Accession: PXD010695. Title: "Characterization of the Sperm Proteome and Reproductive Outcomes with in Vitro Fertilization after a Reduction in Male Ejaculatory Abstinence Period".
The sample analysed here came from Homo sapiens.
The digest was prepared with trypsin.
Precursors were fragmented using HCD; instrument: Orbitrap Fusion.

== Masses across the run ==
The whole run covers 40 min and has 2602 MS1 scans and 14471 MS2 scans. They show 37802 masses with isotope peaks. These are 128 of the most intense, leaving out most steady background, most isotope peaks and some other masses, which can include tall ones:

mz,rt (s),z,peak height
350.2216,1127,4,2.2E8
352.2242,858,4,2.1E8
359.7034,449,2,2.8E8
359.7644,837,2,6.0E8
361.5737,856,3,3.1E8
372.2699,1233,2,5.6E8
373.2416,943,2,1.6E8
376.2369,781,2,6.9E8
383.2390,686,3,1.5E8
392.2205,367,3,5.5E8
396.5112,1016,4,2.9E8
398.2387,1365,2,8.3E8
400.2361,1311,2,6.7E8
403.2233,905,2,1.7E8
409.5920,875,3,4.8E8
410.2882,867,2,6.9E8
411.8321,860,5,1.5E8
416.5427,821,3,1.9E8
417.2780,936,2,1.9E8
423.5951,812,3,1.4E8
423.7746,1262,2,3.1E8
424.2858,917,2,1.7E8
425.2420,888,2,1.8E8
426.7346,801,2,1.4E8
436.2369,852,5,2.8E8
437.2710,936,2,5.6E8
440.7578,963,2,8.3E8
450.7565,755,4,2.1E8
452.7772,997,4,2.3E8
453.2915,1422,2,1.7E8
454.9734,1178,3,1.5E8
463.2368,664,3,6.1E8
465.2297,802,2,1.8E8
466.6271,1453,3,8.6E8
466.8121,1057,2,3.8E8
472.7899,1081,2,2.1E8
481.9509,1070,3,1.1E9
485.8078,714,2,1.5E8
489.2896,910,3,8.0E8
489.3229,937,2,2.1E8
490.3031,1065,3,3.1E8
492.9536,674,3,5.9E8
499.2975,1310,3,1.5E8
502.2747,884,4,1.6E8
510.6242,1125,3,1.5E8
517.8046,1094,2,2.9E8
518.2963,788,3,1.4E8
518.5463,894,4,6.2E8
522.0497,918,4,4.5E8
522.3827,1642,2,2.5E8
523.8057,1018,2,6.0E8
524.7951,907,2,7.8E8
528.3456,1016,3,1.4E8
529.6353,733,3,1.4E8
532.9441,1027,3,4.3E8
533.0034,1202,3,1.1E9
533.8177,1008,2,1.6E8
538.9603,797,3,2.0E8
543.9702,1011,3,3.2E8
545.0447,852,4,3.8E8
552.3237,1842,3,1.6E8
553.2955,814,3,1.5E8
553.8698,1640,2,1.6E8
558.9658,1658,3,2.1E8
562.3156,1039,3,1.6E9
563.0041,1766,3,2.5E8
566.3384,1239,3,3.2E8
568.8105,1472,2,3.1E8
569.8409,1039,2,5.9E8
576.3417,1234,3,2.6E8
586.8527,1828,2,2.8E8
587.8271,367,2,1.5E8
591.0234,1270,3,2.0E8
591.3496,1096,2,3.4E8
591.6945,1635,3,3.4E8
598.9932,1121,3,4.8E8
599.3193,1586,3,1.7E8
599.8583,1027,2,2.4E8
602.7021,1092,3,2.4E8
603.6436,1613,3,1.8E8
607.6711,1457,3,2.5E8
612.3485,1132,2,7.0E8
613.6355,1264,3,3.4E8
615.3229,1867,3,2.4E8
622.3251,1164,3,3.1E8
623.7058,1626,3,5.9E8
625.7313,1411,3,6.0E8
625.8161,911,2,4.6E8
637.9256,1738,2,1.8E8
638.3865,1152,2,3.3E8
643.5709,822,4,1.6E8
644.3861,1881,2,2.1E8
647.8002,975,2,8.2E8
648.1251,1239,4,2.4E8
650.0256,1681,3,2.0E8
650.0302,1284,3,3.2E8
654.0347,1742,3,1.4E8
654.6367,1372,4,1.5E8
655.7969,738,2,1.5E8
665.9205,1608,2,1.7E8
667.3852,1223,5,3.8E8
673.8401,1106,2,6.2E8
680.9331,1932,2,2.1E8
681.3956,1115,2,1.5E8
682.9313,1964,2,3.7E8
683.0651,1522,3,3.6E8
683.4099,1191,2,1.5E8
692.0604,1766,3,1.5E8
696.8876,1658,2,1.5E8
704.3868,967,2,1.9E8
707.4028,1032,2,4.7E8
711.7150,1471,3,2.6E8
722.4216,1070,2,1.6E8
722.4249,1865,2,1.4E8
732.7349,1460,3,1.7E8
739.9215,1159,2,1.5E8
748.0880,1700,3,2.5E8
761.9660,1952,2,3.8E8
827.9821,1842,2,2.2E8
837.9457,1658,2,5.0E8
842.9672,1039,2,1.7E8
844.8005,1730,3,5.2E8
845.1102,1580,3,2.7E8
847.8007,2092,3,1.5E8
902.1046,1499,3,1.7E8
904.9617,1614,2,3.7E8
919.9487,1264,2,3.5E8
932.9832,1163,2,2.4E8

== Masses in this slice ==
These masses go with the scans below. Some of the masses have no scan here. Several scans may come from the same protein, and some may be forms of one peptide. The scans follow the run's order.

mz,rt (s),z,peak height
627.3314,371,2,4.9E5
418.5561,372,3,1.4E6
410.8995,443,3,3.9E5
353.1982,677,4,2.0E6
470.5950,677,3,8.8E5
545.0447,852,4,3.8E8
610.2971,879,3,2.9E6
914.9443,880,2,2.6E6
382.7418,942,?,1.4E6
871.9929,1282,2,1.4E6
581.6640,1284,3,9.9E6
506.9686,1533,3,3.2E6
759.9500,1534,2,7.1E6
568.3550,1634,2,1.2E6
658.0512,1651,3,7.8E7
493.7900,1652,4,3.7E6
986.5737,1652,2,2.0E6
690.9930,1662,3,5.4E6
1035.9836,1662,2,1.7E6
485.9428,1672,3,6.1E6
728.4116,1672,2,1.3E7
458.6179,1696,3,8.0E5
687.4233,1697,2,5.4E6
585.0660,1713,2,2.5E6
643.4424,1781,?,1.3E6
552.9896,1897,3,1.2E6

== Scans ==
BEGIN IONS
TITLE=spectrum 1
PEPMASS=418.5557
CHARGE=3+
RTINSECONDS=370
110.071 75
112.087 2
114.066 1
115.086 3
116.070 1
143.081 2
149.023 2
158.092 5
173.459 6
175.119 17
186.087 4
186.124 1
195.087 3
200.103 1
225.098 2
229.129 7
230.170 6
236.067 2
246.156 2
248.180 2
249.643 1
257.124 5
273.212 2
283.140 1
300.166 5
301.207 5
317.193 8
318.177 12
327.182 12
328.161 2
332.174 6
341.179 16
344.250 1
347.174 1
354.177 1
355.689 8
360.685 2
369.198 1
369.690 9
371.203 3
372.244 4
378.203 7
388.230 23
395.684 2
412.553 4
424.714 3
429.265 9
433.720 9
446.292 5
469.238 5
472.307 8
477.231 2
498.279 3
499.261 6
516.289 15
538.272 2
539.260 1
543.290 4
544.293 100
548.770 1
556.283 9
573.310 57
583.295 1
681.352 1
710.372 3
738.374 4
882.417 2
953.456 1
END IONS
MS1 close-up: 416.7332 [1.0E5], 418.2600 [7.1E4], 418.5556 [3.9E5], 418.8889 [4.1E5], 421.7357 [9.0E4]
What it could be:
1) [TMT6plex]-AAGDHGQAAAR	secure
Interpreted peaks: 175.12 is y1, 246.16 is y2, 317.19 is y3, 388.23 is y4, 516.29 is y5, 573.31 is y6, 710.37 is y7, 355.69 is y7^2, 882.42 is y9, 953.46 is y10, 477.23 is y10^2, 301.21 is b1, 372.24 is b2, 429.27 is b3, 544.29 is b4, 681.35 is b5, 341.18 is b5^2, 738.37 is b6, 369.69 is b6^2, 433.72 is b7^2, 469.24 is b8^2, 158.09 is y1-NH3, 229.13 is y2-NH3, 300.17 is y3-NH3, 371.20 is y4-NH3, 499.26 is y5-NH3, 556.28 is y6-NH3, 347.17 is y7-NH3^2, 332.17 is b5-H2O^2, 360.69 is b6-H2O^2, 424.71 is b7-H2O^2, 273.21 is a1, 344.25 is a2, 412.55 is parent-H2O^3, 115.09 is internal-AA-CO, 143.08 is internal-AA, 186.09 is internal-GQ, 195.09 is internal-HG, 200.10 is internal-QA, 257.12 is internal-GQA, 328.16 is internal-GQAA, 110.07 is imm. H, 112.09 is imm. R-NH3, 230.17 is cleaved tag

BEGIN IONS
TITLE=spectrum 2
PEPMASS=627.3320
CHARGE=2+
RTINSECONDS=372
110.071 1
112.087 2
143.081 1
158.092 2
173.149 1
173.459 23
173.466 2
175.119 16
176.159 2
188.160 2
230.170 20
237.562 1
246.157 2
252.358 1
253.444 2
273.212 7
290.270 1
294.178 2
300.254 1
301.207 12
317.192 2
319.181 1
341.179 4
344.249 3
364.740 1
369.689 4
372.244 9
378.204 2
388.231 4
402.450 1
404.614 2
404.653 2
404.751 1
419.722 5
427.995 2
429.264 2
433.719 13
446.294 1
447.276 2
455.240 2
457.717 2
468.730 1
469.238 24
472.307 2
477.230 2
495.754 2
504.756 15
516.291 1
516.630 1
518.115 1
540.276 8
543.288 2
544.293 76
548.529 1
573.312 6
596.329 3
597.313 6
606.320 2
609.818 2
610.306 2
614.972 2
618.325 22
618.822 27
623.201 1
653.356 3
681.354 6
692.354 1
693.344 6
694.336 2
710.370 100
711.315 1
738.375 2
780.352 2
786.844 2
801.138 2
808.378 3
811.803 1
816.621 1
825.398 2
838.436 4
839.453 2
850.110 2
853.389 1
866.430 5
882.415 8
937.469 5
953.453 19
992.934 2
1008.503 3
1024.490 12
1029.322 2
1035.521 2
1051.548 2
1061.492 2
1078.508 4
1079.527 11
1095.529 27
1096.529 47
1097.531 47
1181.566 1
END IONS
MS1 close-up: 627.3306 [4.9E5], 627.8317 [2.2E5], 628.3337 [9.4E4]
Same neutral mass as scan 1, in a different charge state and at about the same time. Shared peaks include that scan's y3, y4, y5, y6, y7, y9, y10 and y10^2.
What it could be:
1) [TMT6plex]-AAGDHGQAAAR	secure
Interpreted peaks: 175.12 is y1, 246.16 is y2, 317.19 is y3, 388.23 is y4, 516.29 is y5, 573.31 is y6, 710.37 is y7, 825.40 is y8, 882.42 is y9, 953.45 is y10, 477.23 is y10^2, 301.21 is b1, 372.24 is b2, 429.26 is b3, 544.29 is b4, 681.35 is b5, 341.18 is b5^2, 738.38 is b6, 369.69 is b6^2, 866.43 is b7, 433.72 is b7^2, 937.47 is b8, 469.24 is b8^2, 1008.50 is b9, 504.76 is b9^2, 540.28 is b10^2, 158.09 is y1-NH3, 693.34 is y7-NH3, 808.38 is y8-NH3, 495.75 is b9-H2O^2, 273.21 is a1, 344.25 is a2, 653.36 is a5, 838.44 is a7, 618.33 is parent-H2O^2, 618.82 is parent-NH3^2, 143.08 is internal-AA, 110.07 is imm. H, 112.09 is imm. R-NH3, 230.17 is cleaved tag

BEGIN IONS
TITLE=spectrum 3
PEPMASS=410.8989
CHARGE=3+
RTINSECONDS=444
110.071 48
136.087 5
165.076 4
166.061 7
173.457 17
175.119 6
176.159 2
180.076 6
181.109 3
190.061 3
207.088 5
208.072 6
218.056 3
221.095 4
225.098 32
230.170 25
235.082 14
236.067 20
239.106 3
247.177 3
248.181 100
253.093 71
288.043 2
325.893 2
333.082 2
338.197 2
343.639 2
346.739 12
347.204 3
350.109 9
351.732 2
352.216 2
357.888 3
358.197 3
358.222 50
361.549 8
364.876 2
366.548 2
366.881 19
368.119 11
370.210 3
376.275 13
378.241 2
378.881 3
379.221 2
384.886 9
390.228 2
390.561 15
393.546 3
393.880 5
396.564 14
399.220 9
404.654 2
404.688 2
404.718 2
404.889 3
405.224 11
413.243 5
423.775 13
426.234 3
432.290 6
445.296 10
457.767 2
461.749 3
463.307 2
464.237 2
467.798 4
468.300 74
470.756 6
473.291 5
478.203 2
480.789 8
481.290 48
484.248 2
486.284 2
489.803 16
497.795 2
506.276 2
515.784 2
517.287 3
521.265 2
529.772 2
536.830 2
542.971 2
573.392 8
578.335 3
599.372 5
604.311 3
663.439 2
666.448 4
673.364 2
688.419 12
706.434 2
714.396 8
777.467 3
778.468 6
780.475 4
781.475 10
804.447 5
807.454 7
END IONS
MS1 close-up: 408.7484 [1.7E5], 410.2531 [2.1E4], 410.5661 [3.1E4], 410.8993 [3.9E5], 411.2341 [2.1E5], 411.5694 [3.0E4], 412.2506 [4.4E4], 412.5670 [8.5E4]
What it could be: unidentified

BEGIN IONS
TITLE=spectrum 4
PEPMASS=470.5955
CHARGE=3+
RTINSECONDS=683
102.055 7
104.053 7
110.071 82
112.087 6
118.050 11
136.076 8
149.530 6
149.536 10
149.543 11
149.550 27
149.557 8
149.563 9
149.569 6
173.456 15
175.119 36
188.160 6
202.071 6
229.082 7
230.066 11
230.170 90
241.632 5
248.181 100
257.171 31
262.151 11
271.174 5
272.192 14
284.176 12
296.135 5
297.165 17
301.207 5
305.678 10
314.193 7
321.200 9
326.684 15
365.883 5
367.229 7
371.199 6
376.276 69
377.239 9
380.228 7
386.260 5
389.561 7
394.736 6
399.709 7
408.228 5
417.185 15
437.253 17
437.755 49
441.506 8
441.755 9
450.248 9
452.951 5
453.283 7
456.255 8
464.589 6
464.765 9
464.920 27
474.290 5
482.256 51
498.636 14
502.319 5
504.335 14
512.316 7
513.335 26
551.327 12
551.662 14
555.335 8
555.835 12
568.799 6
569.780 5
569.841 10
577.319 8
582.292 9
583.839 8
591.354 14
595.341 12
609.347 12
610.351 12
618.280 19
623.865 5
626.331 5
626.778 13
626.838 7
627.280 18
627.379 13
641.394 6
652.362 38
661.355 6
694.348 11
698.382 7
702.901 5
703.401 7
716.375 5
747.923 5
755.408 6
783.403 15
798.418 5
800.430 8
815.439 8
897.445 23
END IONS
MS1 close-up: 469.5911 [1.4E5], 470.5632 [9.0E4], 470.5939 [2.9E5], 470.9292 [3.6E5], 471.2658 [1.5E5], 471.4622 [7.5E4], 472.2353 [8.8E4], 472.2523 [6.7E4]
What it could be:
1) [TMT6plex]-HDIGMNHK[TMT6plex]	secure
Interpreted peaks: 376.28 is y1, 513.34 is y2, 257.17 is y2^2, 627.38 is y3, 314.19 is y3^2, 815.44 is y5, 408.23 is y5^2, 464.77 is y6^2, 367.23 is b1, 482.26 is b2, 241.63 is b2^2, 595.34 is b3, 652.36 is b4, 326.68 is b4^2, 783.40 is b5, 897.45 is b6, 610.35 is y3-NH3, 305.68 is y3-NH3^2, 371.20 is y4-NH3^2, 798.42 is y5-NH3, 399.71 is y5-NH3^2, 456.26 is y6-NH3^2, 755.41 is a5, 464.59 is parent-H2O^3, 464.92 is parent-NH3^3, 104.05 is imm. M, 110.07 is imm. H, 230.17 is cleaved tag

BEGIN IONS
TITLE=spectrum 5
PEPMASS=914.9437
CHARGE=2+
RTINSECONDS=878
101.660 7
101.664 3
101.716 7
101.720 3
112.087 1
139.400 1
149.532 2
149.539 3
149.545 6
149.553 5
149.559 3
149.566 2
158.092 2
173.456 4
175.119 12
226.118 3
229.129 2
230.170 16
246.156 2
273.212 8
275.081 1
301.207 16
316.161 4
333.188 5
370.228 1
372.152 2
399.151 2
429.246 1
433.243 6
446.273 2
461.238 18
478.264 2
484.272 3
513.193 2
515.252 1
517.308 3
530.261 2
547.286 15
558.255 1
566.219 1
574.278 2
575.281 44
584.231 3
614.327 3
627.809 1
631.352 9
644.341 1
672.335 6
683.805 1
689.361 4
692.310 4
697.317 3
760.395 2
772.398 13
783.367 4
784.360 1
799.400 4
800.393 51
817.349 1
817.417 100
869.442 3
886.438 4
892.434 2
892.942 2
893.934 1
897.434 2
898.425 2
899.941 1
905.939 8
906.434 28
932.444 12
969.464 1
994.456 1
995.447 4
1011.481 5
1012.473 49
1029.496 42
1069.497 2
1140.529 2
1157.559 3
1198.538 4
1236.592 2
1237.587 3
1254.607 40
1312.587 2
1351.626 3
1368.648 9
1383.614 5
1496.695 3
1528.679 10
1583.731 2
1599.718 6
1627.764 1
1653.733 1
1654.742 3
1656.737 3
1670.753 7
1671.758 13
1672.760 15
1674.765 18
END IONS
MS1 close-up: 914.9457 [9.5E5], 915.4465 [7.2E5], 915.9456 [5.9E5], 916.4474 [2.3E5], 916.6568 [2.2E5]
What it could be:
1) [TMT6plex]-AC[Carbamidomethyl]NPQPN[Deamidated]GENAISAR	secure
Interpreted peaks: 175.12 is y1, 246.16 is y2, 333.19 is y3, 446.27 is y4, 517.31 is y5, 631.35 is y6, 760.40 is y7, 817.42 is y8, 932.44 is y9, 1029.50 is y10, 515.25 is y10^2, 1157.56 is y11, 1254.61 is y12, 627.81 is y12^2, 1368.65 is y13, 1528.68 is y14, 301.21 is b1, 461.24 is b2, 575.28 is b3, 672.34 is b4, 800.39 is b5, 1012.47 is b7, 1069.50 is b8, 1198.54 is b9, 1312.59 is b10, 1383.61 is b11, 1496.70 is b12, 1583.73 is b13, 158.09 is y1-NH3, 229.13 is y2-NH3, 316.16 is y3-NH3, 429.25 is y4-NH3, 614.33 is y6-NH3, 799.40 is y8-H2O, 1011.48 is y10-H2O, 1140.53 is y11-NH3, 1236.59 is y12-H2O, 1237.59 is y12-NH3, 1351.63 is y13-NH3, 558.26 is b3-NH3, 783.37 is b5-NH3, 994.46 is b7-H2O, 995.45 is b7-NH3, 273.21 is a1, 433.24 is a2, 547.29 is a3, 644.34 is a4, 772.40 is a5, 905.94 is parent-H2O^2, 906.43 is parent-NH3^2, 226.12 is internal-PQ, 275.08 is internal-C[Carbamidomethyl]N, 372.15 is internal-GENA, 399.15 is internal-PN[Deamidated]GE, 513.19 is internal-PN[Deamidated]GEN, 584.23 is internal-PN[Deamidated]GENA, 112.09 is imm. R-NH3, 230.17 is cleaved tag

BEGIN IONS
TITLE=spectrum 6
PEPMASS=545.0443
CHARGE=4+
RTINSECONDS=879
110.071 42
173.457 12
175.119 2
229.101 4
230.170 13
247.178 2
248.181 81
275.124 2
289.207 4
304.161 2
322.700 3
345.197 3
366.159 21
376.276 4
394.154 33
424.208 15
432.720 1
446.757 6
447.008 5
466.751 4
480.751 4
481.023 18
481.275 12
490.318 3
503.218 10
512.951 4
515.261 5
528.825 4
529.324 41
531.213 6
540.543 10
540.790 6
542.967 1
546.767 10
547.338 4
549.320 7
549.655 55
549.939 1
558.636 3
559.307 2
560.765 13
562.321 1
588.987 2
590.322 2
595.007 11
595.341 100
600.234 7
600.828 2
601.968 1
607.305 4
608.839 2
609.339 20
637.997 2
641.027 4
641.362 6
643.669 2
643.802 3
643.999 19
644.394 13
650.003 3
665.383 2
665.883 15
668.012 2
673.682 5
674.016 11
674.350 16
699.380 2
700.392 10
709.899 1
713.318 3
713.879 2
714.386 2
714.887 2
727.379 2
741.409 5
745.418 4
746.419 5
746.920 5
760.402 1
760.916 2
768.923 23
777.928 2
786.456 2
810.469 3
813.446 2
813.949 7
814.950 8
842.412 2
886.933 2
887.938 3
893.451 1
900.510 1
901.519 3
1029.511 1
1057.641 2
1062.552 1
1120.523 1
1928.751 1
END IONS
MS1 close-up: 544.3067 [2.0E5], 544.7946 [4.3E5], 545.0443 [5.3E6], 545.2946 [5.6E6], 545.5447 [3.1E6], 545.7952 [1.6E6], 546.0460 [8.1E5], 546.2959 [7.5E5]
What it could be: unknown

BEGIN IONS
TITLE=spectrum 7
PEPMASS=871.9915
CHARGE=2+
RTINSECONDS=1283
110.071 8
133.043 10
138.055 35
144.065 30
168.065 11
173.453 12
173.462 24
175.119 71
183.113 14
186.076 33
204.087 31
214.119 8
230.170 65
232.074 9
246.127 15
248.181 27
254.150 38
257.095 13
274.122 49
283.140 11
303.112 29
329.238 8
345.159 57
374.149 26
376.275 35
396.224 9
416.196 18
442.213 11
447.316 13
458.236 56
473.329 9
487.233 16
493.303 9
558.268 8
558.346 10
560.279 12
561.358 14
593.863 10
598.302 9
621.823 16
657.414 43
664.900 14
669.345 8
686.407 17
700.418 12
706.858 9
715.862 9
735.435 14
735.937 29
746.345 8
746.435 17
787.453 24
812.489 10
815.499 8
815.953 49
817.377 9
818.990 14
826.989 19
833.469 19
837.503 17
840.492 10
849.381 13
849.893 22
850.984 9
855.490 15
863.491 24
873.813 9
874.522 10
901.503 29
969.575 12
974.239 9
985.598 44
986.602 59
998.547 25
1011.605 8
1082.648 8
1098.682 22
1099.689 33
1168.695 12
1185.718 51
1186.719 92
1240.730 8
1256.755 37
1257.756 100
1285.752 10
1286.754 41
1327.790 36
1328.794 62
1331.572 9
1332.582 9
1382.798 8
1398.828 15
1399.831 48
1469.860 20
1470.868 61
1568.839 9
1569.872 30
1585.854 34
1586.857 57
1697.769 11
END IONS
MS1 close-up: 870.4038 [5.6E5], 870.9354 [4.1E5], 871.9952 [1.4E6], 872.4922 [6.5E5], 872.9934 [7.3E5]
What it could be:
1) LC[Carbamidomethyl]AAAASILGK[TMT6plex]PADR	secure
Interpreted peaks: 175.12 is y1, 458.24 is y4, 815.50 is y5, 985.60 is y7, 493.30 is y7^2, 1098.68 is y8, 1185.72 is y9, 1256.76 is y10, 1327.79 is y11, 1398.83 is y12, 1469.86 is y13, 735.44 is y13^2, 274.12 is b2, 345.16 is b3, 416.20 is b4, 487.23 is b5, 558.27 is b6, 1285.75 is b11, 1382.80 is b12, 855.49 is y6-NH3, 1168.70 is y9-NH3, 246.13 is a2, 1257.76 is a11, 214.12 is internal-AAA, 303.11 is internal-C[Carbamidomethyl]AA, 374.15 is internal-C[Carbamidomethyl]AAA, 133.04 is imm. C(cam), 230.17 is cleaved tag

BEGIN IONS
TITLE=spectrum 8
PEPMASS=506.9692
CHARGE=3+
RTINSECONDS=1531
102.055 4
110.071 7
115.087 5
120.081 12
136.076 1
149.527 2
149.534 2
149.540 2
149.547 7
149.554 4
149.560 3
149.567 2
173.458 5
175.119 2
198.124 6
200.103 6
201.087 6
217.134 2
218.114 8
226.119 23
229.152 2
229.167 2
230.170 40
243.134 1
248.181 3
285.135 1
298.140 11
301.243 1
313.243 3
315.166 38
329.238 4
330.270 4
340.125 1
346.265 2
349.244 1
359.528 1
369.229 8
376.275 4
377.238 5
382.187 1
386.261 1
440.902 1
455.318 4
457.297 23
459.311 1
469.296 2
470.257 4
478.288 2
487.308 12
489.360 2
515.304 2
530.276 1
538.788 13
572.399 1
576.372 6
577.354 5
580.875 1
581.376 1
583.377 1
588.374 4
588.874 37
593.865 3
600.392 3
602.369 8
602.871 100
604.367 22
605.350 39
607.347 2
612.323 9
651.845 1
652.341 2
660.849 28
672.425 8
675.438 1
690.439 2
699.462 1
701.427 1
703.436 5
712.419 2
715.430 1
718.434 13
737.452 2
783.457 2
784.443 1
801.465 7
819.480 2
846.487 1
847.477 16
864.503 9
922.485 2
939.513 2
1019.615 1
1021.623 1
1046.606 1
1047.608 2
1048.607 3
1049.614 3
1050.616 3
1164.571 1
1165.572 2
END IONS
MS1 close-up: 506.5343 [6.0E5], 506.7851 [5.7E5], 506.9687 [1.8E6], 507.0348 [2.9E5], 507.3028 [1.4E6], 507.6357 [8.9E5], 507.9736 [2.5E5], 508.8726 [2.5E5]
What it could be:
1) [TMT6plex]-FEVIEK[TMT6plex]PQA	secure
Interpreted peaks: 218.11 is y2, 315.17 is y3, 672.43 is y4, 801.47 is y5, 377.24 is b1, 605.35 is b3, 718.43 is b4, 847.48 is b5, 602.87 is b6^2, 715.43 is b8^2, 200.10 is y2-H2O, 201.09 is y2-NH3, 298.14 is y3-NH3, 783.46 is y5-H2O, 784.44 is y5-NH3, 593.87 is b6-H2O^2, 349.24 is a1, 478.29 is a2, 577.35 is a3, 690.44 is a4, 819.48 is a5, 198.12 is internal-PQ-CO, 226.12 is internal-PQ, 243.13 is internal-IE, 455.32 is internal-K[TMT6plex]P, 459.31 is internal-EK[TMT6plex]-CO, 469.30 is internal-EK[TMT6plex]-H2O, 487.31 is internal-EK[TMT6plex], 583.38 is internal-K[TMT6plex]PQ, 600.39 is internal-IEK[TMT6plex], 699.46 is internal-VIEK[TMT6plex], 712.42 is internal-EK[TMT6plex]PQ, 102.06 is imm. E, 120.08 is imm. F, 230.17 is cleaved tag

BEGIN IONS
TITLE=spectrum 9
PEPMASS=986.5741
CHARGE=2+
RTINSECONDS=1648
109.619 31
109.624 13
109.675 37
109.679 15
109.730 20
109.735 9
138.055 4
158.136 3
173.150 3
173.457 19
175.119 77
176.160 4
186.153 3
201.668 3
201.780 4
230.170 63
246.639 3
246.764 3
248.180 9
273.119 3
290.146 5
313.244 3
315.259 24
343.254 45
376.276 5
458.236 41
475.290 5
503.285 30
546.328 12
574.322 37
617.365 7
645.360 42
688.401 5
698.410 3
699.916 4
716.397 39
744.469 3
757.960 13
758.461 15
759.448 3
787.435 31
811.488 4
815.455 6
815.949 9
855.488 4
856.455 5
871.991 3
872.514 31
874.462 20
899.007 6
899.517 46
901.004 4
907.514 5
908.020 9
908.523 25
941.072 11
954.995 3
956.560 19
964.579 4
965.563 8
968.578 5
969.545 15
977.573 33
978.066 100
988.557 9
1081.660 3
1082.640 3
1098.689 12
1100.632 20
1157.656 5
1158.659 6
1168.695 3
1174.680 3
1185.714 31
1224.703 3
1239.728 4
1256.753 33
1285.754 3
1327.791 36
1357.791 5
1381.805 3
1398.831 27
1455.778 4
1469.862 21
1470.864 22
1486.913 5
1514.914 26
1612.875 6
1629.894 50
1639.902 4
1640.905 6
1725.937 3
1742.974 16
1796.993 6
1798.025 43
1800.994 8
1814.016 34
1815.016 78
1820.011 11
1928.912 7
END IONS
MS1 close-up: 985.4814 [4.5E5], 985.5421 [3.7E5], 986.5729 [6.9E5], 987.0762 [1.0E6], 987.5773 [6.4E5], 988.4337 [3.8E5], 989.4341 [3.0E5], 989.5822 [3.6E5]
Against scan 7, the neutral mass is about 229.17 Da heavier. The peaks in common include scan 7's y1, y4, y8, y9, y10, y11, y12 and y13. Moved by the same mass: that scan's b2 to 503.29, b3 to 574.32, b4 to 645.36, b5 to 716.40, b6 to 787.44.
What it could be:
1) [TMT6plex]-LC[Carbamidomethyl]AAAASILGK[TMT6plex]PADR	secure
Interpreted peaks: 175.12 is y1, 290.15 is y2, 458.24 is y4, 872.51 is y6, 1098.69 is y8, 1185.71 is y9, 1256.75 is y10, 1327.79 is y11, 1398.83 is y12, 699.92 is y12^2, 1469.86 is y13, 1629.89 is y14, 815.46 is y14^2, 343.25 is b1, 503.29 is b2, 574.32 is b3, 645.36 is b4, 716.40 is b5, 787.44 is b6, 874.46 is b7, 1100.63 is b9, 1157.66 is b10, 1514.91 is b11, 757.96 is b11^2, 1798.03 is b14, 899.52 is b14^2, 273.12 is y2-NH3, 855.49 is y6-NH3, 968.58 is y7-NH3, 1081.66 is y8-NH3, 1168.70 is y9-NH3, 1239.73 is y10-NH3, 1381.81 is y12-NH3, 1612.88 is y14-NH3, 856.46 is b7-H2O, 969.55 is b8-H2O, 315.26 is a1, 475.29 is a2, 546.33 is a3, 617.37 is a4, 688.40 is a5, 1486.91 is a11, 977.57 is parent-H2O^2, 978.07 is parent-NH3^2, 230.17 is cleaved tag, 758.46 is b11^2 13C, 1158.66 is b10 13C, 1470.86 is y13 13C

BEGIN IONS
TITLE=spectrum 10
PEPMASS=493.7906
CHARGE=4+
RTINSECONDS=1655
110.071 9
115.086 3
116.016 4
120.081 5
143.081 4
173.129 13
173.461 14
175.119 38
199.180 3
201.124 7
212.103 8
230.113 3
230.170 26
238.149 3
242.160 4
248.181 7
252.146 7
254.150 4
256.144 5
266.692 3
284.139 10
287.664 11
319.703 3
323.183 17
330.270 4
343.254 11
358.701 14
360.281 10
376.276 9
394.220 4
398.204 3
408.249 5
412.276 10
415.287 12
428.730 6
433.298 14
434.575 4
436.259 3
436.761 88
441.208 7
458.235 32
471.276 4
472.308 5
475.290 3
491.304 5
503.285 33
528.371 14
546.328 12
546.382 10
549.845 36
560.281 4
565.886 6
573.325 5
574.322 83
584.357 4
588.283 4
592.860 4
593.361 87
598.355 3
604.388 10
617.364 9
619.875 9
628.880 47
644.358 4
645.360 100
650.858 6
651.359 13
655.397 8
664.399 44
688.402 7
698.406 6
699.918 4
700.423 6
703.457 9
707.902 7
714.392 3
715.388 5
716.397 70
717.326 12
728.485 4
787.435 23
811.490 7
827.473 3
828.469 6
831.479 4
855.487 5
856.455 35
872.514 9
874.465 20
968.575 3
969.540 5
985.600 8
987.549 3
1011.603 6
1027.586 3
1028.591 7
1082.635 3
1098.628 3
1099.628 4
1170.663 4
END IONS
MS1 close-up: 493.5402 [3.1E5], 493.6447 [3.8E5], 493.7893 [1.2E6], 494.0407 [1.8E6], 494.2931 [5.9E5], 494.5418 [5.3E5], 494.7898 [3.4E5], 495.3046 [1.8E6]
Same neutral mass as scan 9, at another charge and at about the same time. Shared peaks include scan 9's b4, b5, b6, b7, y1, y4, y6 and y12^2.
What it could be:
1) [TMT6plex]-LC[Carbamidomethyl]AAAASILGK[TMT6plex]PADR	secure
Interpreted peaks: 175.12 is y1, 458.24 is y4, 408.25 is y5^2, 872.51 is y6, 436.76 is y6^2, 985.60 is y7, 549.85 is y8^2, 593.36 is y9^2, 628.88 is y10^2, 664.40 is y11^2, 699.92 is y12^2, 343.25 is b1, 503.29 is b2, 574.32 is b3, 645.36 is b4, 716.40 is b5, 787.44 is b6, 874.47 is b7, 987.55 is b8, 441.21 is y4-NH3, 855.49 is y6-NH3, 968.58 is y7-NH3, 584.36 is y9-H2O^2, 619.88 is y10-H2O^2, 655.40 is y11-H2O^2, 856.46 is b7-H2O, 969.54 is b8-H2O, 475.29 is a2, 546.33 is a3, 617.36 is a4, 688.40 is a5, 115.09 is internal-AA-CO, 143.08 is internal-AA, 173.13 is internal-SI-CO, 201.12 is internal-SI, 212.10 is internal-AAS-H2O, 230.11 is internal-AAS, 415.29 is internal-GK[TMT6plex], 528.37 is internal-LGK[TMT6plex], 230.17 is cleaved tag, 700.42 is y12^2 13C

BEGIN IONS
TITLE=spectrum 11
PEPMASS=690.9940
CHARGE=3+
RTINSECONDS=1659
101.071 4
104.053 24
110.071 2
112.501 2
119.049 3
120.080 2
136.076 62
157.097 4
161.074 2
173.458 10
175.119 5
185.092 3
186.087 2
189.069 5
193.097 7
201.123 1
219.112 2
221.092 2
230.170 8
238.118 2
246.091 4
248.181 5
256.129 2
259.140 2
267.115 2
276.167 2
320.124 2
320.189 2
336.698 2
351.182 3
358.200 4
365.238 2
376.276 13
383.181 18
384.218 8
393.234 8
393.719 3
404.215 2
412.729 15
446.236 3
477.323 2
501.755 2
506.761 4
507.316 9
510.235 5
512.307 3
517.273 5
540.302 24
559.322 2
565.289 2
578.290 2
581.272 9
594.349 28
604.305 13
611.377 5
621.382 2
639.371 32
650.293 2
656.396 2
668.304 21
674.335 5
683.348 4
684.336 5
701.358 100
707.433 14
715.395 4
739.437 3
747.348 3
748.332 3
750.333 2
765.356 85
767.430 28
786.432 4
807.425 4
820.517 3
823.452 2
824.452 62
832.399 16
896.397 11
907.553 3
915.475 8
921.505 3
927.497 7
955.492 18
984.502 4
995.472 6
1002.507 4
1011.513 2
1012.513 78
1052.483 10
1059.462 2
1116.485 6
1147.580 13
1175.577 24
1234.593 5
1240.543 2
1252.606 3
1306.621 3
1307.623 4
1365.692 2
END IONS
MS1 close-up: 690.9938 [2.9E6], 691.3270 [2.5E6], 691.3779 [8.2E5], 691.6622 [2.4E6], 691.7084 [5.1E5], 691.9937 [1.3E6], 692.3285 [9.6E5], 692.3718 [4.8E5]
What it could be:
1) [TMT6plex]-YFVQGMGYMPSASM[Oxidation]TR	secure
Interpreted peaks: 175.12 is y1, 276.17 is y2, 510.24 is y4, 581.27 is y5, 668.30 is y6, 765.36 is y7, 383.18 is y7^2, 896.40 is y8, 1059.46 is y9, 1116.49 is y10, 393.23 is b1, 540.30 is b2, 639.37 is b3, 767.43 is b4, 824.45 is b5, 955.49 is b6, 1012.51 is b7, 1175.58 is b8, 1306.62 is b9, 259.14 is y2-NH3, 446.24 is y4-CH4SO, 517.27 is y5-CH4SO, 604.31 is y6-CH4SO, 650.29 is y6-H2O, 701.36 is y7-CH4SO, 747.35 is y7-H2O, 748.33 is y7-NH3, 351.18 is y7-CH4SO^2, 832.40 is y8-CH4SO, 1052.48 is y10-CH4SO, 1240.54 is y12-CH4SO, 807.43 is b5-NH3, 365.24 is a1, 512.31 is a2, 611.38 is a3, 739.44 is a4, 927.50 is a6, 1147.58 is a8, 157.10 is internal-PS-CO, 161.07 is internal-GM-CO, 185.09 is internal-PS, 186.09 is internal-QG, 189.07 is internal-GM, 193.10 is internal-GY-CO, 221.09 is internal-GY, 238.12 is internal-PSA-H2O, 246.09 is internal-GMG, 256.13 is internal-PSA, 101.07 is imm. Q, 104.05 is imm. M, 120.08 is imm. F, 136.08 is imm. Y, 230.17 is cleaved tag, 1307.62 is b9 13C

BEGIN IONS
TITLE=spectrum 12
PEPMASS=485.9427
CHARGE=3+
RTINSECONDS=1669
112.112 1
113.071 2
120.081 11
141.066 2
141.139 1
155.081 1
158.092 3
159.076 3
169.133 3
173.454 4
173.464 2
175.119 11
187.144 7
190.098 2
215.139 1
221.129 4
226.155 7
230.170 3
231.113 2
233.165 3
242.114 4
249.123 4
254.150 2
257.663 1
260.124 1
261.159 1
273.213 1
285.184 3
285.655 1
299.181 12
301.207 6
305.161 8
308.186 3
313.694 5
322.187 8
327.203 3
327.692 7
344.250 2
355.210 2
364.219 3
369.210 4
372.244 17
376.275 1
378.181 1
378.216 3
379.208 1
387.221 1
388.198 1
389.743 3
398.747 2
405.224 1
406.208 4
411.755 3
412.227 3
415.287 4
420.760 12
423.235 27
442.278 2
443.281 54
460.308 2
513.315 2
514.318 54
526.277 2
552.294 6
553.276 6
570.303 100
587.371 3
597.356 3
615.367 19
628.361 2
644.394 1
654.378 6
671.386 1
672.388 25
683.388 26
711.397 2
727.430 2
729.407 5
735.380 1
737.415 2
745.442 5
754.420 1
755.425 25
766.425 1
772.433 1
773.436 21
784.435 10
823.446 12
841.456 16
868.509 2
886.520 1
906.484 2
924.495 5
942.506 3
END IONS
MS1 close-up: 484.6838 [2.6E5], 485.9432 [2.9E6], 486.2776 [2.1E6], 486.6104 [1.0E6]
What it could be:
1) [TMT6plex]-AAAATGTIFTFR	secure
Interpreted peaks: 175.12 is y1, 322.19 is y2, 423.24 is y3, 570.30 is y4, 285.66 is y4^2, 683.39 is y5, 784.44 is y6, 841.46 is y7, 942.51 is y8, 301.21 is b1, 372.24 is b2, 443.28 is b3, 514.32 is b4, 615.37 is b5, 672.39 is b6, 773.44 is b7, 886.52 is b8, 158.09 is y1-NH3, 305.16 is y2-NH3, 405.22 is y3-H2O, 406.21 is y3-NH3, 552.29 is y4-H2O, 553.28 is y4-NH3, 766.43 is y6-H2O, 823.45 is y7-H2O, 412.23 is y7-H2O^2, 924.50 is y8-H2O, 597.36 is b5-H2O, 654.38 is b6-H2O, 755.43 is b7-H2O, 868.51 is b8-H2O, 273.21 is a1, 344.25 is a2, 415.29 is a3, 587.37 is a5, 644.39 is a6, 745.44 is a7, 141.07 is internal-TG-H2O, 159.08 is internal-TG, 187.14 is internal-TI-CO, 215.14 is internal-TI, 221.13 is internal-FT-CO, 231.11 is internal-FT-H2O, 233.17 is internal-IF-CO, 242.11 is internal-TGT-H2O, 249.12 is internal-FT, 260.12 is internal-TGT, 261.16 is internal-IF, 120.08 is imm. F, 230.17 is cleaved tag

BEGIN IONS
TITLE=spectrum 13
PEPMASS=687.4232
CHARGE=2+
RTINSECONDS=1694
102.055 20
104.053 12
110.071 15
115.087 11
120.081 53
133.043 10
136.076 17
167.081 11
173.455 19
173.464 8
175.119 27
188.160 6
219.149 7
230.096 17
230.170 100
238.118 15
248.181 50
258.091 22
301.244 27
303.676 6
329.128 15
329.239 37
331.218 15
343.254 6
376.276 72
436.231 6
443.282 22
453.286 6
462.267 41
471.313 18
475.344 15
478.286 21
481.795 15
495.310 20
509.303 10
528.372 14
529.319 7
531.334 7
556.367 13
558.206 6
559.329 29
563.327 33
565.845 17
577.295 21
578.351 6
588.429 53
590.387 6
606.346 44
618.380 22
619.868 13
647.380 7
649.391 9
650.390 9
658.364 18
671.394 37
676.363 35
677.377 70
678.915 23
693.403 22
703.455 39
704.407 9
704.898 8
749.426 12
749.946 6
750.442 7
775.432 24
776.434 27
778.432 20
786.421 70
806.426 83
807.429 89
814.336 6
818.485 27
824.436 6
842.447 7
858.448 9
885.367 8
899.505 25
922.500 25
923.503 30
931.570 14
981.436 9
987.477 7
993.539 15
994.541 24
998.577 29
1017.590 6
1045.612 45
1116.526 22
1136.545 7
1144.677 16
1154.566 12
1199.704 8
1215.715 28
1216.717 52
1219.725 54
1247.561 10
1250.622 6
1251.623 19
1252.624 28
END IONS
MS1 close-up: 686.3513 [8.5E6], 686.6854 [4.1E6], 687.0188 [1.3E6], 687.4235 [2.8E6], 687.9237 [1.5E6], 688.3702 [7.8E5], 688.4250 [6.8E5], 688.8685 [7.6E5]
What it could be:
1) [TMT6plex]-VNIDDLVK[TMT6plex]	secure
Interpreted peaks: 376.28 is y1, 475.34 is y2, 588.43 is y3, 703.46 is y4, 818.49 is y5, 931.57 is y6, 1045.61 is y7, 329.24 is b1, 443.28 is b2, 556.37 is b3, 671.39 is b4, 786.42 is b5, 899.51 is b6, 998.58 is b7, 301.24 is a1, 528.37 is a3, 678.92 is parent-NH3^2, 230.17 is cleaved tag
Likely co-fragmented peptide: [TMT6plex]-TFQAEPC[Carbamidomethyl]AFVVDTSVR, 3+, precursor 686.02. Ions: 175.12 is y1, 462.27 is y4, 478.29 is b2, 577.30 is y5, 606.35 is b3, 676.36 is y6, 775.43 is y7, 806.43 is b5, 922.50 is y8, 993.54 is y9, 1250.62 is y11

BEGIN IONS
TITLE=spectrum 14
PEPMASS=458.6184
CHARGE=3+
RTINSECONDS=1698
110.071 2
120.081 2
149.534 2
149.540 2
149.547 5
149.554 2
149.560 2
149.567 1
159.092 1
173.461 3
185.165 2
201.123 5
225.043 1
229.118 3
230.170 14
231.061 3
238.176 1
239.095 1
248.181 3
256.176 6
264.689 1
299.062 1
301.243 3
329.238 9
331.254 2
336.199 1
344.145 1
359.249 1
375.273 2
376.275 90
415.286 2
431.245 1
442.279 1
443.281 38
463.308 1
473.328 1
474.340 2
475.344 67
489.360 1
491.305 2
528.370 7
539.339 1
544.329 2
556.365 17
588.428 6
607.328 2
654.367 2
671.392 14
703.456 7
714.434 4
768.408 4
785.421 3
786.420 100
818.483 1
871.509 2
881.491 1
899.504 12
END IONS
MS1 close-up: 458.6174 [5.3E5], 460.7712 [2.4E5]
The same neutral mass as scan 13, at another charge and at about the same time. Shared peaks include scan 13's b4, b5, b6, y1, y2, y3, y4 and y5.
What it could be:
1) [TMT6plex]-VNIDDLVK[TMT6plex]	secure
Interpreted peaks: 376.28 is y1, 475.34 is y2, 238.18 is y2^2, 588.43 is y3, 703.46 is y4, 818.48 is y5, 329.24 is b1, 443.28 is b2, 556.37 is b3, 671.39 is b4, 786.42 is b5, 899.50 is b6, 359.25 is y1-NH3, 539.34 is b3-NH3, 654.37 is b4-NH3, 768.41 is b5-H2O, 881.49 is b6-H2O, 301.24 is a1, 415.29 is a2, 528.37 is a3, 871.51 is a6, 201.12 is internal-ID-CO, 229.12 is internal-ID, 231.06 is internal-DD, 344.15 is internal-IDD, 230.17 is cleaved tag

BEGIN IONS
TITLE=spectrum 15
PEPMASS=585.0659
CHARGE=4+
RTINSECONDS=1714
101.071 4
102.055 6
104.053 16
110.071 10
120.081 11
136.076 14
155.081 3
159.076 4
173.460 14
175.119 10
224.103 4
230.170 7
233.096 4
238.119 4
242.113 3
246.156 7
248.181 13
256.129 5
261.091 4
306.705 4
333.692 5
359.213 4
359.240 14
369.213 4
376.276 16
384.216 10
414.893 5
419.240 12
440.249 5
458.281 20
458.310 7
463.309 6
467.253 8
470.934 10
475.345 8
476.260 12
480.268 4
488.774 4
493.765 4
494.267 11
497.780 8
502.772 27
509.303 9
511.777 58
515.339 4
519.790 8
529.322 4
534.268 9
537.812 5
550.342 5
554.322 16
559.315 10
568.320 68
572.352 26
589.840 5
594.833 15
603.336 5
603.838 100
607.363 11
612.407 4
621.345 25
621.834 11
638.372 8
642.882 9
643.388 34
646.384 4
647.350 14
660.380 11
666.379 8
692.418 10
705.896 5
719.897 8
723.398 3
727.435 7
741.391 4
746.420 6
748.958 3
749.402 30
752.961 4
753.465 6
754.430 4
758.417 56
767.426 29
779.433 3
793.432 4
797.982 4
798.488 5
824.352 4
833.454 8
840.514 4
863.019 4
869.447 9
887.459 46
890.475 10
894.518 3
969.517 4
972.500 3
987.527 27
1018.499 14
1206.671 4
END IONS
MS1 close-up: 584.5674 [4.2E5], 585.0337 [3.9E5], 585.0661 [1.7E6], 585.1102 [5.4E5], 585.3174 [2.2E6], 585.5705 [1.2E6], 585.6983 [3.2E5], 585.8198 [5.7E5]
What it could be: none found

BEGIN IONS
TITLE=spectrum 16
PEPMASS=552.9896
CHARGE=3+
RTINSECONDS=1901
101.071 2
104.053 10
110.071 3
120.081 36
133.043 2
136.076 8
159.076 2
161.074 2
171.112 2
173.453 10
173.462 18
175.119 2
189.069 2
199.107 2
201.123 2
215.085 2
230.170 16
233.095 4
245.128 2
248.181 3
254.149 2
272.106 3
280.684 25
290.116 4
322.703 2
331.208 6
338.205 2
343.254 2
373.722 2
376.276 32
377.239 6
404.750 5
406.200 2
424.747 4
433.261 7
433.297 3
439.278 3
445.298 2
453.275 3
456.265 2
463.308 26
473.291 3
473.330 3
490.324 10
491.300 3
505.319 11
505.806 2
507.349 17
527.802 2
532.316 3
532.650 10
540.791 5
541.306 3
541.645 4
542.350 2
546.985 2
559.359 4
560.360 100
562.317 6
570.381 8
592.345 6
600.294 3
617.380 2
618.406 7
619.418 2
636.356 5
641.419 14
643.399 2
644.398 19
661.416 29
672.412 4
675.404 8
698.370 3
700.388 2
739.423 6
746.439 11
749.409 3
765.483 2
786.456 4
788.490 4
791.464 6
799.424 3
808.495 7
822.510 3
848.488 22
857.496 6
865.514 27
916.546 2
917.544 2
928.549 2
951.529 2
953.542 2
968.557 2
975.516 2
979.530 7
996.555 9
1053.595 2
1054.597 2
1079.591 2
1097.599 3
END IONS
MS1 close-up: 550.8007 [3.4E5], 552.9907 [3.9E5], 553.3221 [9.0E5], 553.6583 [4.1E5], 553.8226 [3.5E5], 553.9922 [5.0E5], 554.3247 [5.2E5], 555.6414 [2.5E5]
What it could be: unassigned

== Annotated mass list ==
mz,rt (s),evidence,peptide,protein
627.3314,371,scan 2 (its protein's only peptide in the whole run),[TMT6plex]-AAGDHGQAAAR,TSPYL5 (rests on one peptide)
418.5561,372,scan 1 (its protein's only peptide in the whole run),[TMT6plex]-AAGDHGQAAAR,TSPYL5 (rests on one peptide)
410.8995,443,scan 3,unknown,-
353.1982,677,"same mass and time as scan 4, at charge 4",[TMT6plex]-HDIGMNHK[TMT6plex],NDRG1
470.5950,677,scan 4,[TMT6plex]-HDIGMNHK[TMT6plex],NDRG1
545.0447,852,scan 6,unknown,-
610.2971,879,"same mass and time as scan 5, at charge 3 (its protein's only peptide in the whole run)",[TMT6plex]-AC[Carbamidomethyl]NPQPN[Deamidated]GENAISAR,PLBD2 (rests on one peptide)
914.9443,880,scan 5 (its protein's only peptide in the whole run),[TMT6plex]-AC[Carbamidomethyl]NPQPN[Deamidated]GENAISAR,PLBD2 (rests on one peptide)
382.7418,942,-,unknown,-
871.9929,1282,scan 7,LC[Carbamidomethyl]AAAASILGK[TMT6plex]PADR,DDT (or a close relative)
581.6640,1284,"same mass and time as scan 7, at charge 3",LC[Carbamidomethyl]AAAASILGK[TMT6plex]PADR,DDT (or a close relative)
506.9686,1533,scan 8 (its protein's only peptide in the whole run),[TMT6plex]-FEVIEK[TMT6plex]PQA,ATP5PF (rests on one peptide)
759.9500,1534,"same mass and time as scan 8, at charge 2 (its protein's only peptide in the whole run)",[TMT6plex]-FEVIEK[TMT6plex]PQA,ATP5PF (rests on one peptide)
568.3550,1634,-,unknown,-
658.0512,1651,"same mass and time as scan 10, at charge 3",[TMT6plex]-LC[Carbamidomethyl]AAAASILGK[TMT6plex]PADR,DDT (or a close relative)
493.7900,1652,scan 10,[TMT6plex]-LC[Carbamidomethyl]AAAASILGK[TMT6plex]PADR,DDT (or a close relative)
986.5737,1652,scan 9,[TMT6plex]-LC[Carbamidomethyl]AAAASILGK[TMT6plex]PADR,DDT (or a close relative)
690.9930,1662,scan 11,[TMT6plex]-YFVQGMGYMPSASM[Oxidation]TR,NDRG1
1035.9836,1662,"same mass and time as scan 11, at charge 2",[TMT6plex]-YFVQGMGYMPSASM[Oxidation]TR,NDRG1
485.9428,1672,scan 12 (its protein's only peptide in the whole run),[TMT6plex]-AAAATGTIFTFR,SERPINA5 (rests on one peptide)
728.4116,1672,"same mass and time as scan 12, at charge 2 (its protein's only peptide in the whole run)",[TMT6plex]-AAAATGTIFTFR,SERPINA5 (rests on one peptide)
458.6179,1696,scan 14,[TMT6plex]-VNIDDLVK[TMT6plex],LETM1
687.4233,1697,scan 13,[TMT6plex]-VNIDDLVK[TMT6plex],LETM1
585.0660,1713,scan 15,unknown,-
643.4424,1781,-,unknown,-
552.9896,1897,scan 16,unknown,-

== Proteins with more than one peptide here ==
- Scans 4 and 11: 2 peptides of Protein NDRG1 (NDRG1, Q92597). These scans cover residues 63-70 and 307-322 of its 394 residues.